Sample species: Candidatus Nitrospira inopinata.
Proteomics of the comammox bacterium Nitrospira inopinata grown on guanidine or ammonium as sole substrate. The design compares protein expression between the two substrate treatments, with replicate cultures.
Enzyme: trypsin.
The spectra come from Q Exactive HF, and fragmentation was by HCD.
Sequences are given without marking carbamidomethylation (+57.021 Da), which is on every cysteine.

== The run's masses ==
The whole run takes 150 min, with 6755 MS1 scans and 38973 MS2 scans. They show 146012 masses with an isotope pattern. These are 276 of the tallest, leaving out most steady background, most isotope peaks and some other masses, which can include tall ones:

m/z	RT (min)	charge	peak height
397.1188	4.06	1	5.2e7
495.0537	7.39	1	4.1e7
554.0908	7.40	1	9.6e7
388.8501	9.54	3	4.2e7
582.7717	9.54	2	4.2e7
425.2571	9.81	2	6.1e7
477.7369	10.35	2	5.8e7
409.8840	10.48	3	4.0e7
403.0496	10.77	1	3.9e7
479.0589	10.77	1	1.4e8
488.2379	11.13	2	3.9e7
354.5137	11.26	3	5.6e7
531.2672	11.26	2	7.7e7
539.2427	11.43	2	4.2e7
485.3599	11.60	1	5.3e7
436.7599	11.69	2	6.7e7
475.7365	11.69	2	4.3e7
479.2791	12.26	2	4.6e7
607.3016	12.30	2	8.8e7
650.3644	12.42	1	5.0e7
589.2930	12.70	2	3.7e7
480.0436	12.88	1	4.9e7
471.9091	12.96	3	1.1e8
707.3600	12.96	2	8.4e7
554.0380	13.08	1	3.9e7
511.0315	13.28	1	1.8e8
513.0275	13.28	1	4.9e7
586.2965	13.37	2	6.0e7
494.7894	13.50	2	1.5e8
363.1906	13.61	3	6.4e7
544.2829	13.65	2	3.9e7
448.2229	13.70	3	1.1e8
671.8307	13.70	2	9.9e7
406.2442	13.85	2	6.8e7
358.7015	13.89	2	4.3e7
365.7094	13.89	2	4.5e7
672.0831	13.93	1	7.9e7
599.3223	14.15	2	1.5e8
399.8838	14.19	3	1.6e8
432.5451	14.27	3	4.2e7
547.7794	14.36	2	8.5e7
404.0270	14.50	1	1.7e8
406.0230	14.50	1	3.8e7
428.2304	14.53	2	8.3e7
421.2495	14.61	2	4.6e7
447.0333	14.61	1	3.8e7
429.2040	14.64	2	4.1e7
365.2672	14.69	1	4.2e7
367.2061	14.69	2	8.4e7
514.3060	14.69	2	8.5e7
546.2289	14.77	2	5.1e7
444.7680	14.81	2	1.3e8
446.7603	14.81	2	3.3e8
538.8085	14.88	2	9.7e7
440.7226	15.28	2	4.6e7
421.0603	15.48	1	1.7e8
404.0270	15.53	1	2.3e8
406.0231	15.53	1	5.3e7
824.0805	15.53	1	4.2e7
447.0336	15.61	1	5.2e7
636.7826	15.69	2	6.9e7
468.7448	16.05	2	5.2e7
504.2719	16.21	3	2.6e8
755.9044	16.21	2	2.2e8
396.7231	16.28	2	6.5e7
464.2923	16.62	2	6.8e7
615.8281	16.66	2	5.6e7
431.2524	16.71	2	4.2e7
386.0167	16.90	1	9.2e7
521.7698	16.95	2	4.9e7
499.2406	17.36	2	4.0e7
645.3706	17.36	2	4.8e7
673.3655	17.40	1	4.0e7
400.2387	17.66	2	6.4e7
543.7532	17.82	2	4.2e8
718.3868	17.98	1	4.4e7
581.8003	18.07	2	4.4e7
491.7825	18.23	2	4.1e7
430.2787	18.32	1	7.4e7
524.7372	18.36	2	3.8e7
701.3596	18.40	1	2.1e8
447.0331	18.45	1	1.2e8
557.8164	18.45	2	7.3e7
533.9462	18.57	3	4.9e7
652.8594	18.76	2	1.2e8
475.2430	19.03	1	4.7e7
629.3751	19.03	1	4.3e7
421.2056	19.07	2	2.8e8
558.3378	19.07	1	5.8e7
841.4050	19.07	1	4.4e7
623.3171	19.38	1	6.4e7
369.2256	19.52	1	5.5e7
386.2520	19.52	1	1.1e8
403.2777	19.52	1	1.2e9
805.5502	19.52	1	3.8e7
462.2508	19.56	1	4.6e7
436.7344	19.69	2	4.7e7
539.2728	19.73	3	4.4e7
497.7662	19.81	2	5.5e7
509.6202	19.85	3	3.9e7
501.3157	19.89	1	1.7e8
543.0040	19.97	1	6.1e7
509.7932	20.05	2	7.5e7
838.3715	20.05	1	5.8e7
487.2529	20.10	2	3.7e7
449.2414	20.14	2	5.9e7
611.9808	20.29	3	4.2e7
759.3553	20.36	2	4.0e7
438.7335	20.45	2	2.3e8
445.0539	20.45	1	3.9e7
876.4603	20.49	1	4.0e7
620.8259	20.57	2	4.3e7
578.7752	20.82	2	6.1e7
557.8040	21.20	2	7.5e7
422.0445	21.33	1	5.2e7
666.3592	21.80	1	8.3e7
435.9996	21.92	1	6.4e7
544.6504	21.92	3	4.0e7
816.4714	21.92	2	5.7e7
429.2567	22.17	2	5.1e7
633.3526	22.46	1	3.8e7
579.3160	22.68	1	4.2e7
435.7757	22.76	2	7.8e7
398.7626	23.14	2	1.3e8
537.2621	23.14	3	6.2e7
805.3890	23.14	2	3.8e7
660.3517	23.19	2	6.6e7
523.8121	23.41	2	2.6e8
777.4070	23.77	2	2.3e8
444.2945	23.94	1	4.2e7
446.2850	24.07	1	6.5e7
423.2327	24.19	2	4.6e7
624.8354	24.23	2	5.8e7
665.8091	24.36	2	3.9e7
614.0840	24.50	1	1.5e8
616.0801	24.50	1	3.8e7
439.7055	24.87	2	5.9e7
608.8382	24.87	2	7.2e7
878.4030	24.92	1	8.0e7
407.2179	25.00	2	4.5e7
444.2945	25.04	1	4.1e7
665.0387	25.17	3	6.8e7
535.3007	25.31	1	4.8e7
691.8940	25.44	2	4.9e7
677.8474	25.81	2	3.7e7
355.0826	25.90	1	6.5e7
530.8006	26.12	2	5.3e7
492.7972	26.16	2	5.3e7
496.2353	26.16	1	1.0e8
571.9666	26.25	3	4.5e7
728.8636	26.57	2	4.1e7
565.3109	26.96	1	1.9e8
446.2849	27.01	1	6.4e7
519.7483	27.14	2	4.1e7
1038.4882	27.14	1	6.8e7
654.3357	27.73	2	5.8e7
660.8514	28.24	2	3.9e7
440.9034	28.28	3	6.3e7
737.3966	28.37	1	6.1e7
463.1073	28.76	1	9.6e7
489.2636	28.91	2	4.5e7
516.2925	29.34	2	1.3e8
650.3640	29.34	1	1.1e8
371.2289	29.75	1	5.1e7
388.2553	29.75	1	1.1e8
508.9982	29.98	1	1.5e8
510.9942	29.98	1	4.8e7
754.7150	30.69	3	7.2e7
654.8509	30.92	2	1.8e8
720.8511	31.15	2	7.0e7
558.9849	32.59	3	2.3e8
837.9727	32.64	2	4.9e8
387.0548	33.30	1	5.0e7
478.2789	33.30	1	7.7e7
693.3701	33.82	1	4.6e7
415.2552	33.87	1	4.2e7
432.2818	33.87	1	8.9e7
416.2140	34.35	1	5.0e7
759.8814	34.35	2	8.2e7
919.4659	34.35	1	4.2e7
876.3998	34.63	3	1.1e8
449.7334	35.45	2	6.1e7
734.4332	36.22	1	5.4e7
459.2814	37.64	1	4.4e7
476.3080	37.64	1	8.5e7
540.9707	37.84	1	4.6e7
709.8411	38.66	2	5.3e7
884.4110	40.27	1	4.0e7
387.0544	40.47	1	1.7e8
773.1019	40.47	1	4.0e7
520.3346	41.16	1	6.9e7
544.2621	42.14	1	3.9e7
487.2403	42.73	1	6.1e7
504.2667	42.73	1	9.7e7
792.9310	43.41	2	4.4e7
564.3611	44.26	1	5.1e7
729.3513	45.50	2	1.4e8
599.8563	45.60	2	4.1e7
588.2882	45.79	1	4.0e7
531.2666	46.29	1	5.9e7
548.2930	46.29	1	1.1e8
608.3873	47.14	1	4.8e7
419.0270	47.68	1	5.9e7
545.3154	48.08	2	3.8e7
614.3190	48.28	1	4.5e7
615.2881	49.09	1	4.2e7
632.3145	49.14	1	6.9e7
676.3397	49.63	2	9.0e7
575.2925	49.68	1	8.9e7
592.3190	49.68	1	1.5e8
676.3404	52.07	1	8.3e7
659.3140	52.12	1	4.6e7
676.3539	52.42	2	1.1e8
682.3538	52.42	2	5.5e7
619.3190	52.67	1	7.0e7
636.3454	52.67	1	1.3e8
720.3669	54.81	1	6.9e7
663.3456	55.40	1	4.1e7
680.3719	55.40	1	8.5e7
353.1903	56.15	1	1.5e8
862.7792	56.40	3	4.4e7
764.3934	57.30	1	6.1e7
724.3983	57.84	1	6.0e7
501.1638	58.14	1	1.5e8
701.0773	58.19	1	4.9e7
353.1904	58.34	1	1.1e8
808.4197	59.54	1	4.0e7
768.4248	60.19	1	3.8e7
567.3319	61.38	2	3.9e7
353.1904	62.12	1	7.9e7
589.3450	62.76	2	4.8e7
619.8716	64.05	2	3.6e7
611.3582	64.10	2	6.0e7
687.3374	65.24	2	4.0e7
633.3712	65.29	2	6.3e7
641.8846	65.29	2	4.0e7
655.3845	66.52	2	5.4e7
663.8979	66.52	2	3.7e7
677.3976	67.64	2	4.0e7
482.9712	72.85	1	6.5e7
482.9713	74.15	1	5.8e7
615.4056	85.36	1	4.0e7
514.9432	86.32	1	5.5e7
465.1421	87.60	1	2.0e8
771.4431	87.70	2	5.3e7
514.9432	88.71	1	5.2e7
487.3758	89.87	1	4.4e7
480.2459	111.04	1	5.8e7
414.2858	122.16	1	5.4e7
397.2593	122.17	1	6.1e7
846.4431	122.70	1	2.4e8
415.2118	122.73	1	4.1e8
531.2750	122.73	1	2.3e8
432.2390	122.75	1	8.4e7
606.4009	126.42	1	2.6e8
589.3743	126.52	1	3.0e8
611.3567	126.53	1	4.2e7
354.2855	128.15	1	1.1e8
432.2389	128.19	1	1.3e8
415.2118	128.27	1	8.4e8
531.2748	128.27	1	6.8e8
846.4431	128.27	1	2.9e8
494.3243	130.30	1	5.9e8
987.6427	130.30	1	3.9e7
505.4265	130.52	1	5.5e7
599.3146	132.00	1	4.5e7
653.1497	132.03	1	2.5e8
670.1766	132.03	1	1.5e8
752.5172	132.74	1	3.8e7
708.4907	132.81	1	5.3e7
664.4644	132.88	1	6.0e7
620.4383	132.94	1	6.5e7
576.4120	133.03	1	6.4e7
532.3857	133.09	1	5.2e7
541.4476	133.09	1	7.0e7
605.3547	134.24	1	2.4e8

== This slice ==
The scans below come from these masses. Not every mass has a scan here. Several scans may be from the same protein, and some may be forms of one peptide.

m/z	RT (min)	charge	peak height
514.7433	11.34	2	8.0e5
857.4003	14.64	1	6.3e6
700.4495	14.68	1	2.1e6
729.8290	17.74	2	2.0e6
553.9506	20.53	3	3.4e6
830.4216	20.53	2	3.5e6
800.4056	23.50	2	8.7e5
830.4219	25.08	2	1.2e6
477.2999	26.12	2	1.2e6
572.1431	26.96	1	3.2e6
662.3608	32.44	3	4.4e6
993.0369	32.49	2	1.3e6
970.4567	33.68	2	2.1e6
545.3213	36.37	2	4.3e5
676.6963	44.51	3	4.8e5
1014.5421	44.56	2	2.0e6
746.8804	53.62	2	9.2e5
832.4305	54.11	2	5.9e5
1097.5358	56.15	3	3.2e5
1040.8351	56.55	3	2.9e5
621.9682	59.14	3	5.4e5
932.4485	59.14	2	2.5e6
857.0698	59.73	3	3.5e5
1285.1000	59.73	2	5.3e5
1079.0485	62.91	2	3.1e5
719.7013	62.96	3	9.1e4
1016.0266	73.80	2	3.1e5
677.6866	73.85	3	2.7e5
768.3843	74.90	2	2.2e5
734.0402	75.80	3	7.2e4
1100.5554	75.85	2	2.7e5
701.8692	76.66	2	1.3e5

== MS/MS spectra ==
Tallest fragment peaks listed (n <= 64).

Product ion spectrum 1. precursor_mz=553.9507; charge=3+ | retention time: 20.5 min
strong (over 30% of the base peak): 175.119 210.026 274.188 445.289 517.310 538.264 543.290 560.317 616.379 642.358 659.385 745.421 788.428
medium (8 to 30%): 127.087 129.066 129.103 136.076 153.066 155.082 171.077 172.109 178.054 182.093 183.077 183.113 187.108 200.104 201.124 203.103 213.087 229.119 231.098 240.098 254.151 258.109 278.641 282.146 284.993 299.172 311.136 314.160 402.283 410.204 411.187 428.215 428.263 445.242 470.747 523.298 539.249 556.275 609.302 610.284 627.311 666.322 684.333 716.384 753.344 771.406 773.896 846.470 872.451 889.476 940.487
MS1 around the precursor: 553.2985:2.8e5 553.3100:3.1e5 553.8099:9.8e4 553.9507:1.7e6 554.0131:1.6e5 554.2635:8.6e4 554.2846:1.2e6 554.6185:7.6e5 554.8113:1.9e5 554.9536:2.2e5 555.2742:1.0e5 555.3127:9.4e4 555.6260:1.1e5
Fragment matches: 129.066 int(AG), 172.109 a2+, 175.119 y1+, 182.093 b2-H2O+, 183.077 b2-NH3+, 200.104 b2+, 201.124 int(VE-CO), 203.103 int(TE-CO), 213.087 int(TE-H2O), 229.119 int(VE), 231.098 int(TE), 240.098 int(EQ-H2O), 258.109 int(EQ), 274.188 y2+, 282.146 b3-NH3+, 299.172 b3+, 410.204 b4-H2O+, 411.187 b4-NH3+, 428.215 b4+, 428.263 y3-NH3+, 445.242 y7++, 445.289 y3+, 538.264 b5-H2O+, 539.249 b5-NH3+, 543.290 y4-NH3+, 556.275 b5+, 560.317 y4+, 609.302 b6-H2O+, 610.284 b6-NH3+, 627.311 b6+, 642.358 y5-NH3+, 659.385 y5+, 666.322 b7-H2O+, 684.333 b7+, 771.406 y6-NH3+, 788.428 y6+, 872.451 y7-NH3+, 889.476 y7+
Possible peptides:
* QAVEQAGSTEVDK(+43.01)VR (prob. 90%)

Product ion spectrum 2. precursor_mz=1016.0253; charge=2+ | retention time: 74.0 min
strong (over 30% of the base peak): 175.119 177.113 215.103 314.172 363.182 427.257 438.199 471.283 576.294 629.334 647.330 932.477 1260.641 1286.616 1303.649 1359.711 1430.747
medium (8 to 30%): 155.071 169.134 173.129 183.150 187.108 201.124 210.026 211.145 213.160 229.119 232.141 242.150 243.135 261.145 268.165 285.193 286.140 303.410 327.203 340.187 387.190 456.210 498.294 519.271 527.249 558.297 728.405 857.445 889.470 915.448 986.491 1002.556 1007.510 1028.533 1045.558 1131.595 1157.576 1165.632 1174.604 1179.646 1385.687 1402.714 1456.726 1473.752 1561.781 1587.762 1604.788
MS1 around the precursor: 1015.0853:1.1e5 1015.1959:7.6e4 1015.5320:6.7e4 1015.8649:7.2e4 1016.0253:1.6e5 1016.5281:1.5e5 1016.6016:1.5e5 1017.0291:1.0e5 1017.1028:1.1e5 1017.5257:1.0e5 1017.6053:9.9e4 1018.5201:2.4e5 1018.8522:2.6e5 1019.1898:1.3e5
Fragment matches: 175.119 y1+, 187.108 a2+, 201.124 int(VE-CO), 213.160 int(VL), 215.103 b2+, 229.119 int(VE), 232.141 y2+, 243.135 int(EI), 314.172 b3+, 363.182 y3+, 427.257 b4+, 519.271 y5+, 558.297 b5+, 576.294 y6+, 629.334 b6+, 647.330 y7+, 728.405 b7+, 857.445 b8+, 915.448 y9-NH3+, 932.477 y9+, 986.491 b9+, 1007.510 p-NH3++, 1028.533 y10-NH3+, 1045.558 y10+, 1157.576 y11-NH3+, 1174.604 y11+, 1286.616 y12-NH3+, 1303.649 y12+, 1385.687 y13-NH3+, 1402.714 y13+, 1456.726 y14-NH3+, 1473.752 y14+, 1587.762 y15-NH3+, 1604.788 y15+
Possible peptides:
* DVVLMAVEEINK(+43.01)AGGVMGR (prob. 90%)

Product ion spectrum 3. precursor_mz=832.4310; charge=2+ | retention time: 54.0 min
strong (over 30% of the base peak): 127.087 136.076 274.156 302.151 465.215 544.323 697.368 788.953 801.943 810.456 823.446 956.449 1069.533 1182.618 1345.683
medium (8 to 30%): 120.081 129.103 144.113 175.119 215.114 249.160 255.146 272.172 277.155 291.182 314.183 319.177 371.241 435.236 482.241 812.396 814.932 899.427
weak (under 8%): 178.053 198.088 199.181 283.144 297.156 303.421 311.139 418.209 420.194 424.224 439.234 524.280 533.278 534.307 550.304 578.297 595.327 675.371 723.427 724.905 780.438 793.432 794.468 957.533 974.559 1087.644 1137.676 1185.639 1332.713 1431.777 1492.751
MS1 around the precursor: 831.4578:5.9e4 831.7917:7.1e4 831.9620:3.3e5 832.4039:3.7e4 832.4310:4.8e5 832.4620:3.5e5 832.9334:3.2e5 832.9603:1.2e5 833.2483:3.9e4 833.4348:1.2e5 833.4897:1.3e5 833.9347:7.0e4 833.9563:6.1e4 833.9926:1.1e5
Fragment matches: 120.081 immonium F, 136.076 immonium Y, 144.113 a1+, 175.119 y1+, 249.160 int(YL-CO), 255.146 y2-NH3+, 272.172 y2+, 277.155 int(YL), 283.144 int(FY-CO), 291.182 a2+, 302.151 b2-NH3+, 311.139 int(FY), 319.177 b2+, 418.209 y3-NH3+, 424.224 int(FYL), 435.236 y3+, 465.215 b3-NH3+, 482.241 b3+, 534.307 y4+, 578.297 b4-NH3+, 595.327 b4+, 697.368 y5+, 812.396 y6+, 899.427 y7+, 956.449 y8+, 1069.533 y9+, 1182.618 y10+, 1345.683 y11+, 1492.751 y12+
Possible peptides:
* K(+43.01)FYLLGSDYVYPR (prob. 85%)
* (+43.01)-KFYLLGSDYVYPR (prob. 5%)
These differ only in where the modification sits.

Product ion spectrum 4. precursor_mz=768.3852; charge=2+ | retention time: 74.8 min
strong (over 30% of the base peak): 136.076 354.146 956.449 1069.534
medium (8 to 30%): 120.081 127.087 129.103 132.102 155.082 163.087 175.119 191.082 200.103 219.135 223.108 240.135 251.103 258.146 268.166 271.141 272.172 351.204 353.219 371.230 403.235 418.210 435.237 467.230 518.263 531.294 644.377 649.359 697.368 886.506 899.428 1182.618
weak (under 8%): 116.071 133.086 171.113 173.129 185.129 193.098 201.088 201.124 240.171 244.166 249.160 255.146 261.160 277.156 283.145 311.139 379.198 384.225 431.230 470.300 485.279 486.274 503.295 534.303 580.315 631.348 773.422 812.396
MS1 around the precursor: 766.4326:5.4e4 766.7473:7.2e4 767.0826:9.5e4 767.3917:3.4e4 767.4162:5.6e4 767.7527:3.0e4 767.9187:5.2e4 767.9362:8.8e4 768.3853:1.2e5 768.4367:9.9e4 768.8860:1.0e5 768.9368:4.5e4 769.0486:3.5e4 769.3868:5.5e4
Relative to scan 3, the neutral mass is about 128.09 Da lighter. Shared peaks include that scan's y3+, y4+, y5+, y6+, y7+, y8+, y9+ and y10+. Moved by the same mass: scan 3's b2+ to 191.082 (b1+ here), b3+ to 354.146 (b2+ here), b4+ to 467.230 (b3+ here).
Fragment matches: 120.081 immonium F, 136.076 immonium Y, 163.087 a1+, 171.113 int(LG), 175.119 y1+, 191.082 b1+, 240.135 int(LGS-H2O), 249.160 int(YL-CO), 255.146 y2-NH3+, 258.146 int(LGS), 272.172 y2+, 277.156 int(YL), 354.146 b2+, 371.230 int(LLGS), 418.210 y3-NH3+, 435.237 y3+, 467.230 b3+, 534.303 y4+, 580.315 b4+, 697.368 y5+, 812.396 y6+, 899.428 y7+, 956.449 y8+, 1069.534 y9+, 1182.618 y10+
Possible peptides:
* (+43.01)-FYLLGSDYVYPR (prob. 90%)

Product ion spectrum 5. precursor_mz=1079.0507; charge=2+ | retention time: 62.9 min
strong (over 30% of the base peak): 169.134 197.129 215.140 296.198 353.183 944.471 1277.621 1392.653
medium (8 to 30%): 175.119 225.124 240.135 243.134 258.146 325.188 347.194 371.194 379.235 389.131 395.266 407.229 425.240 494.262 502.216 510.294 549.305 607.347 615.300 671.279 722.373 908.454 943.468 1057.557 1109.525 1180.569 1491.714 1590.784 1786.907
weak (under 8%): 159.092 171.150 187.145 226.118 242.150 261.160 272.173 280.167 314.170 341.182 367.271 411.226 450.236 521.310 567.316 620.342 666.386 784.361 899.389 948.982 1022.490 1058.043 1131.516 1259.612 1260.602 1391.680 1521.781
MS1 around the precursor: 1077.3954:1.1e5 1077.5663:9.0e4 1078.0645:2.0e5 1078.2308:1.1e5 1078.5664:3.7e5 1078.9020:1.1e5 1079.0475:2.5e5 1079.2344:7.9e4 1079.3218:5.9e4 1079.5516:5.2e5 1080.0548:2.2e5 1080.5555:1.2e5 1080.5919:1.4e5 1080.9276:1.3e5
Fragment matches: 159.092 immonium W, 169.134 int(PV-CO), 197.129 int(PV), 215.140 a2+, 225.124 b2-H2O+, 226.118 int(QP), 242.150 int(IQ), 243.134 b2+, 258.146 y2-H2O+, 261.160 int(LF), 296.198 int(PVV), 314.170 int(VVD), 325.188 int(QPV), 347.194 y3+, 353.183 b3-H2O+, 371.194 b3+, 395.266 int(PVVV), 411.226 int(VVDP), 450.236 b4-H2O+, 494.262 y4+, 510.294 int(PVVVD), 549.305 b5-H2O+, 567.316 b5+, 607.347 y5+, 666.386 b6+, 671.279 int(PASNWD), 722.373 y6+, 908.454 y7+, 948.982 y17-H2O++, 1022.490 y8+, 1109.525 y9+, 1180.569 y10+, 1259.612 y11-H2O+, 1260.602 y11-NH3+, 1277.621 y11+, 1392.653 y12+, 1491.714 y13+, 1590.784 y14+, 1786.907 y16+
Possible peptides:
* EIQPVVVDPASNWDLFAEK (prob. 99%)

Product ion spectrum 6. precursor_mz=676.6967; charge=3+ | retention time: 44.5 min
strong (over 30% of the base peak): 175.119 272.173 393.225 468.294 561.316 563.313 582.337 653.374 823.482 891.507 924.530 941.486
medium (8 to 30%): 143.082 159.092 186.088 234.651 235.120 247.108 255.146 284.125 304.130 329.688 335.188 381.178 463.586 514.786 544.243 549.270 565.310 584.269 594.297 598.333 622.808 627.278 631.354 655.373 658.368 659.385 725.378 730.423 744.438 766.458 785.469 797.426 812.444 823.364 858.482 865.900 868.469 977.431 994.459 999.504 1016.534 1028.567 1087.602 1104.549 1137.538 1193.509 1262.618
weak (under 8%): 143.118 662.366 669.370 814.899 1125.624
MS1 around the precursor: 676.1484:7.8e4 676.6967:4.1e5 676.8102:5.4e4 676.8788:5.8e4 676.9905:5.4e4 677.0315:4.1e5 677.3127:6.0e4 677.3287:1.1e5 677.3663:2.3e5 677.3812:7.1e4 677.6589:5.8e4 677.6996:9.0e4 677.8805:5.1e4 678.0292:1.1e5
Fragment matches: 143.082 b1+, 175.119 y1+, 186.088 int(AN), 234.651 y4++, 235.120 int(HP), 255.146 y2-NH3+, 272.173 y2+, 284.125 int(PGE), 329.688 b6++, 381.178 int(PPGE), 393.225 b3+, 468.294 y4+, 544.243 int(PPGEY), 549.270 int(PAPPGE), 561.316 b5+, 565.310 y5-NH3+, 582.337 y5+, 594.297 b11-H2O++, 622.808 b12-H2O++, 653.374 y6+, 658.368 b6+, 725.378 y14-H2O++, 766.458 y7+, 812.444 b8+, 823.482 y8+, 924.530 y9+, 941.486 b9+, 1087.602 y10+, 1104.549 b10+, 1262.618 b12+
Possible peptides:
* (+43.01)-VIHPAPPGEYTGLANPVPR (prob. 85%)

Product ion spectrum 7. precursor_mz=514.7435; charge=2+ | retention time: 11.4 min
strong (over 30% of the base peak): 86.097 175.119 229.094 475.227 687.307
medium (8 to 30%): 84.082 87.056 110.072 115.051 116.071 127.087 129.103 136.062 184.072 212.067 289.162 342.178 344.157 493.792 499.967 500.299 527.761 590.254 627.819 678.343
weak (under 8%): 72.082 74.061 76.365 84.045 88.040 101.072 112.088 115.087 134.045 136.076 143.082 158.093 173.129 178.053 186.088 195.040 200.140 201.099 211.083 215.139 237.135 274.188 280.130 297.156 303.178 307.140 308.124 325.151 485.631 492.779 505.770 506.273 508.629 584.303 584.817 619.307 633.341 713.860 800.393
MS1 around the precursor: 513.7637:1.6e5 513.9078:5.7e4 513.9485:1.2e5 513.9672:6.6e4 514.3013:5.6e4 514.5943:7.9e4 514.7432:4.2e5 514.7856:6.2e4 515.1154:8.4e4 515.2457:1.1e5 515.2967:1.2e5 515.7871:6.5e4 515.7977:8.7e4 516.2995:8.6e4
Fragment matches: 84.045 immonium E-H2O, 86.097 immonium L/I, 87.056 a1+, 88.040 immonium D, 112.088 immonium R-NH3, 158.093 y1-NH3+, 175.119 y1+, 201.099 a2+, 211.083 b2-H2O+, 212.067 b2-NH3+, 229.094 b2+, 289.162 y2+, 325.151 b3-NH3+, 342.178 b3+, 344.157 y6++, 475.227 y4+, 590.254 y5+, 687.307 y6+, 800.393 y7+
Possible peptides:
* NNLPDGENR (prob. 99%)

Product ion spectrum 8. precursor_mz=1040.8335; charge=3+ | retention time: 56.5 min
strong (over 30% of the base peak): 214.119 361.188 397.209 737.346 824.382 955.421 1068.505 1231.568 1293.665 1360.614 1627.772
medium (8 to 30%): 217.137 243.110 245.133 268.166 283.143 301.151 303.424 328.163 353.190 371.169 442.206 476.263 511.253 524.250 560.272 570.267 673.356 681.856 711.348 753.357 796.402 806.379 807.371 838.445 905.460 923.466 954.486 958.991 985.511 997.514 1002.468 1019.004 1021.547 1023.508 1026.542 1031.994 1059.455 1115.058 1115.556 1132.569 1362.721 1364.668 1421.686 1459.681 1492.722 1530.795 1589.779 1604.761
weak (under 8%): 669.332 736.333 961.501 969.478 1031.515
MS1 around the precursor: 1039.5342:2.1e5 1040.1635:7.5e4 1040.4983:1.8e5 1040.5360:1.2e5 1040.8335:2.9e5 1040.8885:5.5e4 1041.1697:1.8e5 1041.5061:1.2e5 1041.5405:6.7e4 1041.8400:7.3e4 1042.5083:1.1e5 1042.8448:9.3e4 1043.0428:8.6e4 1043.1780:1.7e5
Fragment matches: 214.119 b2+, 217.137 int(LM-CO), 243.110 int(NQ), 245.133 int(LM), 268.166 int(PAV), 301.151 int(TGAA), 328.163 int(QQA), 361.188 b3+, 371.169 int(NQQ), 397.209 y3+, 442.206 int(NQQA), 511.253 y5+, 524.250 b4+, 560.272 int(PAVEY), 673.356 int(PAVEYL), 736.333 b7-NH3+, 737.346 y7+, 753.357 b7+, 806.379 b8-H2O+, 807.371 b8-NH3+, 905.460 b9-H2O+, 923.466 b9+, 955.421 y9+, 1068.505 y10+, 1231.568 y11+, 1360.614 y12+, 1364.668 b13+, 1459.681 y13+, 1492.722 b14+, 1589.779 b15+, 1627.772 y15+
Possible peptides:
* NVFYTGAAVNQQAQPAVEYLMSPEGGSYK with an M+1 precursor (prob. 98%)

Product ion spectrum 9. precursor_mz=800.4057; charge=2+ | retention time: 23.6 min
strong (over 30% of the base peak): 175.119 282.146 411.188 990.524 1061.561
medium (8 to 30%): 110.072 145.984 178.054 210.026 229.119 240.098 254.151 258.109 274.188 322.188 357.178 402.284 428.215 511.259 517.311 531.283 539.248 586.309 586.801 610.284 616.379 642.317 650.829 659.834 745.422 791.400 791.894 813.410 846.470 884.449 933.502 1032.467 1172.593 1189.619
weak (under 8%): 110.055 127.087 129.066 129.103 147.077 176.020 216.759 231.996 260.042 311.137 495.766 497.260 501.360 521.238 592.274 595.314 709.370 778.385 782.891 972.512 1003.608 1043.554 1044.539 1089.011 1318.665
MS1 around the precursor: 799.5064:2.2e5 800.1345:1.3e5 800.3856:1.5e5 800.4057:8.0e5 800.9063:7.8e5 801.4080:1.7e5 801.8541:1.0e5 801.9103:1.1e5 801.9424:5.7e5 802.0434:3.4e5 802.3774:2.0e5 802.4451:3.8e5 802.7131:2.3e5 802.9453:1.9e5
Fragment matches: 129.066 int(AG), 175.119 y1+, 229.119 int(VE), 240.098 int(EQ-H2O), 254.151 a3+, 258.109 int(EQ), 274.188 y2+, 282.146 b3+, 357.178 int(VEQ), 402.284 y3+, 411.188 b4+, 428.215 int(AVEQ), 495.766 y9++, 517.311 y4+, 521.238 b5-H2O+, 531.283 y10++, 539.248 b5+, 586.309 y11-H2O++, 586.801 y11-NH3++, 592.274 b6-H2O+, 595.314 y11++, 610.284 b6+, 616.379 y5+, 650.829 y12-H2O++, 659.834 y12++, 709.370 y13++, 745.422 y6+, 791.400 p-H2O++, 791.894 p-NH3++, 846.470 y7+, 933.502 y8+, 972.512 y9-H2O+, 990.524 y9+, 1043.554 y10-H2O+, 1044.539 y10-NH3+, 1061.561 y10+, 1172.593 y11-NH3+, 1189.619 y11+, 1318.665 y12+
Possible peptides:
* (-17.03)-QAVEQAGSTEVDKVR (prob. 99%)

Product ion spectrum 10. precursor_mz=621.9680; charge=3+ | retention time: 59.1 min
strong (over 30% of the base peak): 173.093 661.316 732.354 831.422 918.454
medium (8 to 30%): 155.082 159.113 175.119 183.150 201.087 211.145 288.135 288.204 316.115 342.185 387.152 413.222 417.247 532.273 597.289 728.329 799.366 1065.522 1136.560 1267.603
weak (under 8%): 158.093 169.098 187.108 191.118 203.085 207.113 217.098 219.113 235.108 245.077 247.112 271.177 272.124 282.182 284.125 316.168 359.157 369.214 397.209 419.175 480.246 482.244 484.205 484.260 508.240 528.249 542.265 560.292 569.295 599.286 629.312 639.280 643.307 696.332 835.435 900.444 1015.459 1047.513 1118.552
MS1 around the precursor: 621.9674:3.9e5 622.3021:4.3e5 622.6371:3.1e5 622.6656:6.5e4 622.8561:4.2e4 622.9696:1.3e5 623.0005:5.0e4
Fragment matches: 158.093 y1-NH3+, 159.113 int(SV-CO), 169.098 int(AP), 173.093 a2+, 175.119 y1+, 183.150 int(PI-CO), 187.108 int(SV), 191.118 int(AF-CO), 201.087 b2+, 203.085 int(MA), 207.113 int(FS-CO), 211.145 int(PI), 217.098 int(FS-H2O), 219.113 int(AF), 235.108 int(FS), 245.077 int(ED), 271.177 y2-NH3+, 282.182 int(API), 284.125 int(DAP), 288.204 y2+, 316.115 b3+, 316.168 int(IMA), 342.185 int(PIM), 359.157 a4+, 387.152 b4+, 397.209 int(DAPI), 413.222 int(APIM), 417.247 y3+, 484.205 b5+, 532.273 y4+, 560.292 int(PIMAF), 569.295 a6+, 597.289 b6+, 643.307 y5-H2O+, 661.316 y5+, 728.329 b7+, 732.354 y6+, 799.366 b8+, 831.422 y7+, 900.444 y8-H2O+, 918.454 y8+, 1015.459 b10-H2O+, 1047.513 y9-H2O+, 1065.522 y9+, 1118.552 y10-H2O+, 1136.560 y10+, 1267.603 y11+
Possible peptides:
* AEDAPIMAFSVAEDELR (prob. 99%)

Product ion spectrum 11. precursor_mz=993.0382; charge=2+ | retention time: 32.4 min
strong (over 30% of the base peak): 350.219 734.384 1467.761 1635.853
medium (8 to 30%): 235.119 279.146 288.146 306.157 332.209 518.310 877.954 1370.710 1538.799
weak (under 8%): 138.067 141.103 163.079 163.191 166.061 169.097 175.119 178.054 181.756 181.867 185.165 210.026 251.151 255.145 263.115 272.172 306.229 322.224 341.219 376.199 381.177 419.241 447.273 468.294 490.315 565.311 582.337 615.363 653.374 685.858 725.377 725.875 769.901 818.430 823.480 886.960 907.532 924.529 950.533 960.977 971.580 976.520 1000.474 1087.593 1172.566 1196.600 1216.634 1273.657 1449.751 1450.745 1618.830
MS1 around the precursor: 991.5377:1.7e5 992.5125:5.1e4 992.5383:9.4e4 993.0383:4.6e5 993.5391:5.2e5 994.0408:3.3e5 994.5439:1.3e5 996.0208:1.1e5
Relative to scan 6, this peptide measures about 43.01 Da lighter. Recurring here: that scan's y1+, y2+, y4+, y5+, y6+, y8+, y9+ and y10+. Moved by the same mass: that scan's b3+ to 350.219, b5+ to 518.310, b6+ to 615.363.
Fragment matches: 141.103 int(PA-CO), 169.097 int(PA), 175.119 y1+, 185.165 a2+, 235.119 int(HP), 251.151 int(IH), 255.145 y2-NH3+, 272.172 y2+, 306.157 int(HPA), 322.224 a3+, 332.209 b3-H2O+, 350.219 b3+, 381.177 int(PPGE), 419.241 int(IHPA), 447.273 b4+, 468.294 y4+, 490.315 a5+, 518.310 b5+, 565.311 y5-NH3+, 582.337 y5+, 615.363 b6+, 653.374 y6+, 685.858 y13++, 725.377 y14-H2O++, 725.875 y14-NH3++, 734.384 y14++, 769.901 y15++, 818.430 y16++, 823.480 y8+, 877.954 y17-H2O++, 886.960 y17++, 924.529 y9+, 1087.593 y10+, 1216.634 y11+, 1273.657 y12+, 1370.710 y13+, 1449.751 y14-H2O+, 1450.745 y14-NH3+, 1467.761 y14+, 1538.799 y15+, 1618.830 y16-NH3+, 1635.853 y16+
Possible peptides:
* VIHPAPPGEYTGLANPVPR (prob. 99%)

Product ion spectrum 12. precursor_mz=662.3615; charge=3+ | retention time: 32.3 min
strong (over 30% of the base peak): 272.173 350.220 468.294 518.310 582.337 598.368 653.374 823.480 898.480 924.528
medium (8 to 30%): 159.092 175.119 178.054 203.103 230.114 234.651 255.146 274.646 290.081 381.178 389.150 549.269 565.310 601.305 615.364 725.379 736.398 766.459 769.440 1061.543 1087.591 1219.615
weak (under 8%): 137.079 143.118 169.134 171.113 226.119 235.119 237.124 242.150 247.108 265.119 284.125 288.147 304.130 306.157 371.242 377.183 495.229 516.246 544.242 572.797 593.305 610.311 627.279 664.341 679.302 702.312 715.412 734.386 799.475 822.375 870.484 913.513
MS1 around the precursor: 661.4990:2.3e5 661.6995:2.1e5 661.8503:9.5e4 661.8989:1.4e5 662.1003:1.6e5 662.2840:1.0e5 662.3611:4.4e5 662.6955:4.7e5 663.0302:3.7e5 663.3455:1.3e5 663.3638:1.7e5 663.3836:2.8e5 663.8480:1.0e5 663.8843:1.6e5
The same neutral mass as scan 11, at another charge and at about the same time. Recurring here: that scan's y2+, y4+, y5+, y6+, y8+, y9+, y10+ and y14++.
Fragment matches: 143.118 int(GL-CO), 171.113 int(GL), 175.119 y1+, 234.651 y4++, 235.119 int(HP), 237.124 int(YT-CO), 242.150 int(GLA), 247.108 int(YT-H2O), 255.146 y2-NH3+, 265.119 int(YT), 272.173 y2+, 284.125 int(PGE), 306.157 int(HPA), 350.220 b3+, 371.242 y3+, 381.178 int(PPGE), 468.294 y4+, 518.310 b5+, 544.242 int(PPGEY), 549.269 int(PAPPGE), 565.310 y5-NH3+, 572.797 b11-H2O++, 582.337 y5+, 601.305 b12-H2O++, 610.311 b12++, 615.364 b6+, 653.374 y6+, 725.379 y14-H2O++, 734.386 y14++, 766.459 y7+, 769.440 b8+, 823.480 y8+, 870.484 a9+, 898.480 b9+, 924.528 y9+, 1061.543 b10+, 1087.591 y10+, 1219.615 b12+
Possible peptides:
* VIHPAPPGEYTGLANPVPR (prob. 99%)

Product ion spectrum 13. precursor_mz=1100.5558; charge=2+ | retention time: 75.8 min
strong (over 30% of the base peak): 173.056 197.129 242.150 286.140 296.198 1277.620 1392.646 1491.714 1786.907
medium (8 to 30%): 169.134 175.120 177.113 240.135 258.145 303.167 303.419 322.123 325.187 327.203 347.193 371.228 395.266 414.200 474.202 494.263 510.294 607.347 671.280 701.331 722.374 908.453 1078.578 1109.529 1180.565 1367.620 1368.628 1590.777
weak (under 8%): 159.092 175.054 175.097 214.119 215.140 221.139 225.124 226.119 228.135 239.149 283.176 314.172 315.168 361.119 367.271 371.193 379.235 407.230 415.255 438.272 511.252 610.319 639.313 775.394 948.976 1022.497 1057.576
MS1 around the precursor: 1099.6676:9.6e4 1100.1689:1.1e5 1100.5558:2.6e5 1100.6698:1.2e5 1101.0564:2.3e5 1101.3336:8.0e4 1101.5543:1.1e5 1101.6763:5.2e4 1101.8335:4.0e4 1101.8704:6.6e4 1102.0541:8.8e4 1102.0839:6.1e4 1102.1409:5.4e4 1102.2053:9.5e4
Compared with scan 5, the neutral mass is about 43.01 Da heavier. The peaks in common include that scan's y8+, y9+, y10+, y11+, y12+, y13+, y14+ and y16+. Shifted by that mass: that scan's b2+ to 286.140, b3+ to 414.200, b5+ to 610.319.
Fragment matches: 159.092 immonium W, 169.134 int(PV-CO), 173.056 b1+, 197.129 int(PV), 226.119 int(QP), 242.150 int(IQ), 258.145 a2+, 286.140 b2+, 296.198 int(PVV), 314.172 int(VVD), 325.187 int(QPV), 347.193 y3+, 395.266 int(PVVV), 414.200 b3+, 438.272 int(IQPV), 494.263 y4+, 510.294 int(PVVVD), 511.252 b4+, 607.347 y5+, 610.319 b5+, 639.313 y11++, 671.280 int(PASNWD), 722.374 y6+, 908.453 y7+, 948.976 y17-H2O++, 1022.497 y8+, 1109.529 y9+, 1180.565 y10+, 1277.620 y11+, 1392.646 y12+, 1491.714 y13+, 1590.777 y14+, 1786.907 y16+
Possible peptides:
* (+43.01)-EIQPVVVDPASNWDLFAEK (prob. 90%)

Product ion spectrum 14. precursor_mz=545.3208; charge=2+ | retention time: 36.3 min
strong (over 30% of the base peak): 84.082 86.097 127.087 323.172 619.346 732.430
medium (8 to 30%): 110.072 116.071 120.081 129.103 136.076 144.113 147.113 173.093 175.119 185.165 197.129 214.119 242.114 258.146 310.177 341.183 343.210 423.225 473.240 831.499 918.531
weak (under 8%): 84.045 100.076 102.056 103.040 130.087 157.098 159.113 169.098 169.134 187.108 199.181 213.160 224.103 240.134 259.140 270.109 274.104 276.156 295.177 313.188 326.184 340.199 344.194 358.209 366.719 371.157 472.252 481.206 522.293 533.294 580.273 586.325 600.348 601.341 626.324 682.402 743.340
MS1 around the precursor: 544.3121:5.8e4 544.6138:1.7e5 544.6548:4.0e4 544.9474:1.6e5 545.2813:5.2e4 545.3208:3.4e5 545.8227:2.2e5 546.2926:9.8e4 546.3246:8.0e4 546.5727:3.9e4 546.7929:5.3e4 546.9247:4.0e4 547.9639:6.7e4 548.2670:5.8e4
Fragment matches: 84.045 immonium E-H2O, 84.082 immonium K-NH3, 86.097 immonium L/I, 102.056 immonium E, 120.081 immonium F, 129.103 y1-H2O+, 130.087 y1-NH3+, 144.113 a1+, 147.113 y1+, 159.113 int(SV-CO), 169.098 int(SV-H2O), 169.134 int(PV-CO), 185.165 int(VL-CO), 187.108 int(SV), 197.129 int(PV), 213.160 int(VL), 242.114 b2-NH3+, 258.146 y2-H2O+, 259.140 b2+, 276.156 y2+, 310.177 y5++, 340.199 b3-H2O+, 341.183 b3-NH3+, 358.209 b3+, 366.719 y6++, 423.225 y3+, 473.240 int(PVFE), 522.293 y4+, 601.341 y5-H2O+, 619.346 y5+, 732.430 y6+, 831.499 y7+, 918.531 y8+
Possible peptides:
* K(+43.01)SVLPVFEK (prob. 85%)

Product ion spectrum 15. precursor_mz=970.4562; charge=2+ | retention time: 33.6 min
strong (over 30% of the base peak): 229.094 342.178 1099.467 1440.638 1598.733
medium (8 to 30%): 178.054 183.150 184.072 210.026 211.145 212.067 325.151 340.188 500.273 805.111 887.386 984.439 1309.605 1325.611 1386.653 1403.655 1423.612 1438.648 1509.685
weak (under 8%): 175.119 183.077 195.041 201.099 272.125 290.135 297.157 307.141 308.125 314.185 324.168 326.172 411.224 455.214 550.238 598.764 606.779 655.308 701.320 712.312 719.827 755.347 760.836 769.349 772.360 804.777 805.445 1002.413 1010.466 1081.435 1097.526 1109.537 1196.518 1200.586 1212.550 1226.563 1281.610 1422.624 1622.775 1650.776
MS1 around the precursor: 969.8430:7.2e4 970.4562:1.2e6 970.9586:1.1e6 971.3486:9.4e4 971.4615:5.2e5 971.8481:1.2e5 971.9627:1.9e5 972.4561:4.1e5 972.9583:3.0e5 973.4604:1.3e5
Against scan 7, this peptide measures about 911.43 Da heavier. Shared peaks include that scan's b2+ and b3+. Moved by the same mass: scan 7's y2+ to 1200.586 (y11+ here), y4+ to 1386.653 (y13+ here), y6+ to 1598.733 (y15+ here).
Fragment matches: 183.150 int(LP-CO), 201.099 a2+, 211.145 int(LP), 212.067 b2-NH3+, 229.094 b2+, 272.125 y3-H2O+, 290.135 y3+, 314.185 a3+, 324.168 b3-H2O+, 325.151 b3-NH3+, 326.172 int(LPD), 340.188 int(PIE), 342.178 b3+, 411.224 int(PIEA), 455.214 int(DPIE), 500.273 y5+, 712.312 y7-H2O+, 760.836 b14-NH3++, 769.349 b14++, 1010.466 b9+, 1109.537 b10+, 1200.586 y11+, 1325.611 b12+, 1386.653 y13+, 1422.624 b13-H2O+, 1423.612 b13-NH3+, 1440.638 b13+, 1598.733 y15+, 1622.775 a15+, 1650.776 b15+
Possible peptides:
* NNLPDGENRVTDDPIEAA (prob. 99%)

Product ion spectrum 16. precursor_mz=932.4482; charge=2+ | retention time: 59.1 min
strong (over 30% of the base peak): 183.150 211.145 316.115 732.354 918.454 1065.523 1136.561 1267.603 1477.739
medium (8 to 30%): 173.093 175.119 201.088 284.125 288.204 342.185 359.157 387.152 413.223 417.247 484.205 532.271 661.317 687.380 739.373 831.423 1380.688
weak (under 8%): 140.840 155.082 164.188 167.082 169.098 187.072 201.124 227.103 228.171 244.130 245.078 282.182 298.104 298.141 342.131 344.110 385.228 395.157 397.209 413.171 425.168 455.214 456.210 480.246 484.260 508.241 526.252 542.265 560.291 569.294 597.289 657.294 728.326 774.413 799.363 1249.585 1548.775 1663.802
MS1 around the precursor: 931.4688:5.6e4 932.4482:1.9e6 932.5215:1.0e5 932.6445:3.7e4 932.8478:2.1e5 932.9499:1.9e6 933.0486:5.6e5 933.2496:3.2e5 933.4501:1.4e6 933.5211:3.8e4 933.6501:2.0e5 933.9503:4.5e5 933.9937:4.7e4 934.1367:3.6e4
Same neutral mass as scan 10, at another charge and at about the same time. Shared peaks include that scan's y4+, y5+, y6+, y7+, y8+, y9+, y10+ and y11+.
Fragment matches: 169.098 int(AP), 173.093 a2+, 175.119 y1+, 183.150 int(PI-CO), 187.072 int(DA), 201.088 b2+, 211.145 int(PI), 245.078 int(ED), 282.182 int(API), 284.125 int(DAP), 288.204 y2+, 298.104 b3-H2O+, 316.115 b3+, 342.185 int(PIM), 359.157 a4+, 387.152 b4+, 397.209 int(DAPI), 413.171 int(EDAP), 413.223 int(APIM), 417.247 y3+, 456.210 a5+, 484.205 b5+, 532.271 y4+, 560.291 int(PIMAF), 569.294 a6+, 597.289 b6+, 661.317 y5+, 728.326 b7+, 732.354 y6+, 739.373 y13++, 799.363 b8+, 831.423 y7+, 918.454 y8+, 1065.523 y9+, 1136.561 y10+, 1249.585 y11-H2O+, 1267.603 y11+, 1380.688 y12+, 1477.739 y13+, 1548.775 y14+, 1663.802 y15+
Possible peptides:
* AEDAPIMAFSVAEDELR (prob. 99%)

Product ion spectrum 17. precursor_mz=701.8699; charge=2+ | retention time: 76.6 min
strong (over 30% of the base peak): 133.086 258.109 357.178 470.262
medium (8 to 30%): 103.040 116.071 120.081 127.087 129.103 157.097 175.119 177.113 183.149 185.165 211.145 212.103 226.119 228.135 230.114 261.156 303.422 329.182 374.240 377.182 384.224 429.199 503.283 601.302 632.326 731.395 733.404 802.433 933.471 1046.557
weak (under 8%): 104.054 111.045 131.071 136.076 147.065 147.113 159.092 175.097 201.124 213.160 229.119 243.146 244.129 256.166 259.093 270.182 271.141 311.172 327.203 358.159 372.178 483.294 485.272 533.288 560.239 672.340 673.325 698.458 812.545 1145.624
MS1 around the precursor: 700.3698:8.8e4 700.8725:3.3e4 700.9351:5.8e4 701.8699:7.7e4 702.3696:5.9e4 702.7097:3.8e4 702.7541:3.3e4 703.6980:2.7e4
Fragment matches: 104.054 immonium M, 129.103 y1-H2O+, 147.113 y1+, 185.165 int(VL-CO), 201.124 int(VE-CO), 213.160 int(VL), 228.135 int(IN), 229.119 int(VE), 230.114 a2+, 243.146 y2-H2O+, 244.129 y2-NH3+, 258.109 b2+, 259.093 int(EE), 261.156 y2+, 329.182 a3+, 357.178 b3+, 358.159 int(VEE), 372.178 int(EEI), 374.240 y3+, 429.199 int(AVEE), 470.262 b4+, 485.272 y4-H2O+, 503.283 y4+, 601.302 b5+, 632.326 y5+, 672.340 b6+, 731.395 y6+, 802.433 y7+, 933.471 y8+, 1046.557 y9+, 1145.624 y10+
Possible peptides:
* (+43.01)-DVVLMAVEEINK (prob. 90%)

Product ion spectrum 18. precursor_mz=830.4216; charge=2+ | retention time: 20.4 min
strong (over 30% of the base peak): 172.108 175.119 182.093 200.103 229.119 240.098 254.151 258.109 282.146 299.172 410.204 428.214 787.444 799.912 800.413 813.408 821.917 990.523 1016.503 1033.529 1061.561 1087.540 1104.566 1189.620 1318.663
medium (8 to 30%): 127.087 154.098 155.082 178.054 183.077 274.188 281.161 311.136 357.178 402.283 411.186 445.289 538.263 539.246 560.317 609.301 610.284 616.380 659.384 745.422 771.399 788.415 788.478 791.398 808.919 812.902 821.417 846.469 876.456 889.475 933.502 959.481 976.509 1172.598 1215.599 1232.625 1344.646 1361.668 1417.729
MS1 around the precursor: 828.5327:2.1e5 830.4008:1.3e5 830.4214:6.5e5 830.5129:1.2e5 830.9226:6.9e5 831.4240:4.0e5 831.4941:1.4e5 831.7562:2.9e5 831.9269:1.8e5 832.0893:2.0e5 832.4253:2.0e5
The same neutral mass as scan 1, at another charge and at about the same time. The peaks in common include that scan's b3+, b4+, y1+, y2+, y3+, y4+, y5+ and y7+.
Fragment matches: 172.108 a2+, 175.119 y1+, 182.093 b2-H2O+, 183.077 b2-NH3+, 200.103 b2+, 229.119 int(VE), 240.098 int(EQ-H2O), 258.109 int(EQ), 274.188 y2+, 281.161 b3-H2O+, 282.146 b3-NH3+, 299.172 b3+, 357.178 int(VEQ), 410.204 b4-H2O+, 411.186 b4-NH3+, 428.214 b4+, 445.289 y3+, 538.263 b5-H2O+, 539.246 b5-NH3+, 560.317 y4+, 609.301 b6-H2O+, 610.284 b6-NH3+, 659.384 y5+, 771.399 y6-NH3+, 821.417 p-H2O++, 821.917 p-H2O++ 13C, 889.475 y7+, 959.481 y8-NH3+, 976.509 y8+, 1016.503 y9-NH3+, 1033.529 y9+, 1087.540 y10-NH3+, 1104.566 y10+, 1215.599 y11-NH3+, 1232.625 y11+, 1344.646 y12-NH3+, 1361.668 y12+
Possible peptides:
* QAVEQAGSTEVDK(+43.01)VR (prob. 90%)

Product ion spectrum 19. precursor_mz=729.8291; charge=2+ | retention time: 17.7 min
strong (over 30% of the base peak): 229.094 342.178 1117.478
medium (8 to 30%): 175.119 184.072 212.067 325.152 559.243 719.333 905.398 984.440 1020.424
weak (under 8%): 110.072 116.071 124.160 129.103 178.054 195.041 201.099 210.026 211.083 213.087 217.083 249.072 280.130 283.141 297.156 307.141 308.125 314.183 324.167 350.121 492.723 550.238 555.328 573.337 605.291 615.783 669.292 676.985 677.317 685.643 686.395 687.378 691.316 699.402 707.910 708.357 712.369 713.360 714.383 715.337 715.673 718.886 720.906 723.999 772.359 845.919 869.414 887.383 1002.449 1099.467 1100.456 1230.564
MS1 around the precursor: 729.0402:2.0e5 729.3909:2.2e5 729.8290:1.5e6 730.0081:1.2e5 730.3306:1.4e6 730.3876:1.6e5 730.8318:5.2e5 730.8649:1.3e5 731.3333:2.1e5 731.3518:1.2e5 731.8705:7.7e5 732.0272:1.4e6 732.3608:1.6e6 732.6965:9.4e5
Against scan 7, this peptide measures about 430.17 Da heavier. Recurring here: scan 7's b2+ and b3+. Moved by the same mass: scan 7's y1+ to 605.291 (y5+ here), y2+ to 719.333 (y6+ here), y4+ to 905.398 (y8+ here), y5+ to 1020.424 (y9+ here), y6+ to 1117.478 (y10+ here).
Fragment matches: 201.099 a2+, 211.083 b2-H2O+, 212.067 b2-NH3+, 213.087 int(PD), 217.083 int(TD), 229.094 b2+, 249.072 y2+, 314.183 a3+, 324.167 b3-H2O+, 325.152 b3-NH3+, 342.178 b3+, 350.121 y3+, 550.238 y10-H2O++, 559.243 y10++, 605.291 y5+, 615.783 y11++, 669.292 int(PDGENR), 719.333 y6+, 887.383 y8-H2O+, 905.398 y8+, 1020.424 y9+, 1099.467 y10-H2O+, 1100.456 y10-NH3+, 1117.478 y10+, 1230.564 y11+
Possible peptides:
* NNLPDGENRVTDD (prob. 99%)

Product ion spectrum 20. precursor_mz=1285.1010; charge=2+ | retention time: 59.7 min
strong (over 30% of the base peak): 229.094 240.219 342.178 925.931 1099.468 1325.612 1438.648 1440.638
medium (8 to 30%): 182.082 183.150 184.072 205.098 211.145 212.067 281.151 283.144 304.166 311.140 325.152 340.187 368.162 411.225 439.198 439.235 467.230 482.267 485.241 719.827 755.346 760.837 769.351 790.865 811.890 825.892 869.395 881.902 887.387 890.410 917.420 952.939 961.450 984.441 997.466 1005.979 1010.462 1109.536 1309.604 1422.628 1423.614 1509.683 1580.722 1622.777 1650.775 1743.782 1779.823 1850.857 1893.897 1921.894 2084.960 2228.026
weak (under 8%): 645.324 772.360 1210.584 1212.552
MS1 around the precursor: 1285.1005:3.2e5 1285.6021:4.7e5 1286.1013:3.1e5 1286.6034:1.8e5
Relative to scan 15, this peptide measures about 629.29 Da heavier. Recurring here: scan 15's b2+, b3+, b9+, b10+, b12+, b13+, b14++ and b15+. Shifted by that mass: that scan's y15+ to 2228.026 (y20+ here).
Fragment matches: 182.082 y1+, 183.150 int(LP-CO), 205.098 int(FG), 211.145 int(LP), 212.067 b2-NH3+, 229.094 b2+, 281.151 y2+, 283.144 int(YF-CO), 304.166 int(FGV), 311.140 int(YF), 325.152 b3-NH3+, 340.187 int(PIE), 342.178 b3+, 368.162 int(YFG), 411.225 int(PIEA), 439.198 int(AYFG), 439.235 b4+, 467.230 y4-H2O+, 485.241 y4+, 645.324 int(PIEAAY), 760.837 b14-NH3++, 769.351 b14++, 825.892 b15++, 881.902 b16-NH3++, 890.410 b16++, 917.420 b17-NH3++, 925.931 b17++, 952.939 b18-NH3++, 961.450 b18++, 1010.462 b9+, 1109.536 b10+, 1210.584 b11+, 1325.612 b12+, 1422.628 b13-H2O+, 1423.614 b13-NH3+, 1440.638 b13+, 1622.777 a15+, 1650.775 b15+, 1779.823 b16+, 1850.857 b17+, 1893.897 a18+, 1921.894 b18+, 2084.960 b19+, 2228.026 y20+
Possible peptides:
* NNLPDGENRVTDDPIEAAYFGVY (prob. 99%)

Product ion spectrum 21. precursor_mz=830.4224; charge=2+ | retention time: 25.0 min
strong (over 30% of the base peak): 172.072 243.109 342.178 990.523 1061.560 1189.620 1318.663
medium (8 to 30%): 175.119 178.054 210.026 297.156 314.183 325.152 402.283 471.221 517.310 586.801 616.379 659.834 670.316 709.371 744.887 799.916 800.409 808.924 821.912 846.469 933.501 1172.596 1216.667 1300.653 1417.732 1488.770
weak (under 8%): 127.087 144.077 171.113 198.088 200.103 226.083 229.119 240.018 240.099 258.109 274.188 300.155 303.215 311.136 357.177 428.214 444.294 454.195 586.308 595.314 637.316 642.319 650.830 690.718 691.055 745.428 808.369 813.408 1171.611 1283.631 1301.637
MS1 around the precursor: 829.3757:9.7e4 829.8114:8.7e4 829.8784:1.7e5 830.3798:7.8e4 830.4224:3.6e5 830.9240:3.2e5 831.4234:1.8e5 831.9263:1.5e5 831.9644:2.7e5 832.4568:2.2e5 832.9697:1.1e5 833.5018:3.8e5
Against scan 9, the neutral mass is about 60.03 Da heavier. The peaks in common include that scan's y8+, y9+, y10+, y11+, y11++, y12+, y12++ and y13++. Moved by the same mass: that scan's b3+ to 342.178, b4+ to 471.221, b6+ to 670.316.
Fragment matches: 144.077 a1+, 171.113 int(AV), 172.072 b1+, 175.119 y1+, 200.103 int(QA), 226.083 b2-NH3+, 229.119 int(VE), 240.099 int(EQ-H2O), 243.109 b2+, 258.109 int(EQ), 274.188 y2+, 300.155 int(AVE), 314.183 a3+, 325.152 b3-NH3+, 342.178 b3+, 357.177 int(VEQ), 402.283 y3+, 428.214 int(AVEQ), 454.195 b4-NH3+, 471.221 b4+, 517.310 y4+, 586.308 y11-H2O++, 586.801 y11-NH3++, 595.314 y11++, 616.379 y5+, 642.319 a6+, 650.830 y12-H2O++, 659.834 y12++, 670.316 b6+, 709.371 y13++, 744.887 y14++, 745.428 y6+, 821.912 p-NH3++, 846.469 y7+, 933.501 y8+, 990.523 y9+, 1061.560 y10+, 1171.611 y11-H2O+, 1172.596 y11-NH3+, 1189.620 y11+, 1300.653 y12-H2O+, 1301.637 y12-NH3+, 1318.663 y12+, 1417.732 y13+, 1488.770 y14+
Possible peptides:
* (+43.01)-QAVEQAGSTEVDKVR (prob. 90%)

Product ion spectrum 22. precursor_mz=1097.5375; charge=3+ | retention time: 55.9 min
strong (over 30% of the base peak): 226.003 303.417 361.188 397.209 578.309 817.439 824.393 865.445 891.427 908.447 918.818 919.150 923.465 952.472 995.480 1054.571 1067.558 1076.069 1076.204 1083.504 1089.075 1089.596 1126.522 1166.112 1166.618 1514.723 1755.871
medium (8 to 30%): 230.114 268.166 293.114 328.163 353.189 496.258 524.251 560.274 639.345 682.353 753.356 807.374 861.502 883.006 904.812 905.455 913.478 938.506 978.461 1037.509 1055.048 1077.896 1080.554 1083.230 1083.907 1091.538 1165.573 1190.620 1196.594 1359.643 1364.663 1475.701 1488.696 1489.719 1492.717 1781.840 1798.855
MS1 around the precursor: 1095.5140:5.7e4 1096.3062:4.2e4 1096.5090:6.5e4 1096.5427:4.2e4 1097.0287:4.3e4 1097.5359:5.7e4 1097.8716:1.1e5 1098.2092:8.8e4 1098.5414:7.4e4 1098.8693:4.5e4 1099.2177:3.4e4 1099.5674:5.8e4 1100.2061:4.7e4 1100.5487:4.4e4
Fragment matches: no ion series assigned
Possible peptides: unassigned

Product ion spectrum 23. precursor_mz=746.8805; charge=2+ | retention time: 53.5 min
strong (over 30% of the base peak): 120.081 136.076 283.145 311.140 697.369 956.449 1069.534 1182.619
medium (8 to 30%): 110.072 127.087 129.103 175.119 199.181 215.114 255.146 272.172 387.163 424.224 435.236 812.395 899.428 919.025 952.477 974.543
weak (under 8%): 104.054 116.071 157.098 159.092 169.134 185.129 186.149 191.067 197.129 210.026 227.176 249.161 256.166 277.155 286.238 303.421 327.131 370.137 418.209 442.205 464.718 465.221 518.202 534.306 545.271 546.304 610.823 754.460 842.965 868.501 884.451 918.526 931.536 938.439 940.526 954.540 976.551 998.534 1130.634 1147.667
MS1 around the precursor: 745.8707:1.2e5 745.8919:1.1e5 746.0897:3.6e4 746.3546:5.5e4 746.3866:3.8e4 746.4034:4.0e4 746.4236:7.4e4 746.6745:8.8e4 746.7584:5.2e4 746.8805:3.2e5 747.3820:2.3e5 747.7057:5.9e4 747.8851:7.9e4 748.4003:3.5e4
Compared with scan 4, the neutral mass is about 43.01 Da lighter. The peaks in common include scan 4's y3+, y4+, y5+, y6+, y7+, y8+, y9+ and y10+. Shifted by that mass: that scan's b2+ to 311.140, b3+ to 424.224.
Fragment matches: 120.081 immonium F, 136.076 immonium Y, 175.119 y1+, 199.181 int(LL-CO), 227.176 int(LL), 249.161 int(YL-CO), 255.146 y2-NH3+, 272.172 y2+, 277.155 int(YL), 283.145 a2+, 311.140 b2+, 418.209 y3-NH3+, 424.224 b3+, 435.236 y3+, 534.306 y4+, 697.369 y5+, 812.395 y6+, 899.428 y7+, 938.439 y8-H2O+, 956.449 y8+, 1069.534 y9+, 1182.619 y10+
Possible peptides:
* FYLLGSDYVYPR (prob. 99%)

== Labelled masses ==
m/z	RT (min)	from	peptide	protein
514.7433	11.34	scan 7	NNLPDGENR	urtA
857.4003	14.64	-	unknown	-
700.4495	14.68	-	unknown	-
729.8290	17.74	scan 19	NNLPDGENRVTDD	urtA
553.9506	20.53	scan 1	QAVEQAGSTEVDK(+43.01)VR	urtA
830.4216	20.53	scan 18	QAVEQAGSTEVDK(+43.01)VR	urtA
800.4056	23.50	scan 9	(-17.03)-QAVEQAGSTEVDKVR	urtA
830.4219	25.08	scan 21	(+43.01)-QAVEQAGSTEVDKVR	urtA
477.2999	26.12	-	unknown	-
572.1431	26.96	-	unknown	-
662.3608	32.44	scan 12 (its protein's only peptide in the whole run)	VIHPAPPGEYTGLANPVPR	Cytochrome c domain-containing protein (A0A0S4KVY1) (rests on one peptide)
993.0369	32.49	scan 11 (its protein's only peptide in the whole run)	VIHPAPPGEYTGLANPVPR	Cytochrome c domain-containing protein (A0A0S4KVY1) (rests on one peptide)
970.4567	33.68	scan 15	NNLPDGENRVTDDPIEAA	urtA
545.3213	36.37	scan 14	K(+43.01)SVLPVFEK	urtA
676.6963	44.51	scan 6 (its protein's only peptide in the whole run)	(+43.01)-VIHPAPPGEYTGLANPVPR	Cytochrome c domain-containing protein (A0A0S4KVY1) (rests on one peptide)
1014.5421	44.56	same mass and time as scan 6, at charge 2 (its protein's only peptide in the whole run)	(+43.01)-VIHPAPPGEYTGLANPVPR	Cytochrome c domain-containing protein (A0A0S4KVY1) (rests on one peptide)
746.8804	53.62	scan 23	FYLLGSDYVYPR	urtA
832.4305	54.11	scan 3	K(+43.01)FYLLGSDYVYPR (site uncertain)	urtA
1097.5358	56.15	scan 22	unknown	-
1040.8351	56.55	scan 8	NVFYTGAAVNQQAQPAVEYLMSPEGGSYK with an M+1 precursor	urtA
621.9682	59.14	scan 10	AEDAPIMAFSVAEDELR	urtA
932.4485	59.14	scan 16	AEDAPIMAFSVAEDELR	urtA
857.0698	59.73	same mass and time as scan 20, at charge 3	NNLPDGENRVTDDPIEAAYFGVY	urtA
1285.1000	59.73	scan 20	NNLPDGENRVTDDPIEAAYFGVY	urtA
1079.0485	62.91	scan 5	EIQPVVVDPASNWDLFAEK	urtA
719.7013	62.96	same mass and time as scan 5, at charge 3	EIQPVVVDPASNWDLFAEK	urtA
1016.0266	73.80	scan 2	DVVLMAVEEINK(+43.01)AGGVMGR	urtA
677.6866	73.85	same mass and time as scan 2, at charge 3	DVVLMAVEEINK(+43.01)AGGVMGR	urtA
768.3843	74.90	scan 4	(+43.01)-FYLLGSDYVYPR	urtA
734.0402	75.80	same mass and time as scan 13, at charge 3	(+43.01)-EIQPVVVDPASNWDLFAEK	urtA
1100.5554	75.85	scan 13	(+43.01)-EIQPVVVDPASNWDLFAEK	urtA
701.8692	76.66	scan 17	(+43.01)-DVVLMAVEEINK	urtA

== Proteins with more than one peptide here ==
- Scans 1, 2, 3, 4, 5, 7, 8, 9, 10, 13, 14, 15, 16, 17, 18, 19, 20, 21 and 23: 13 peptides of Urea ABC transporter, urea binding protein UrtA (urtA, A0A0S4KYR4, Candidatus Nitrospira). These scans cover residues 84-121, 144-152, 171-212, 285-301, 340-362 and 366-380 of its 456 residues.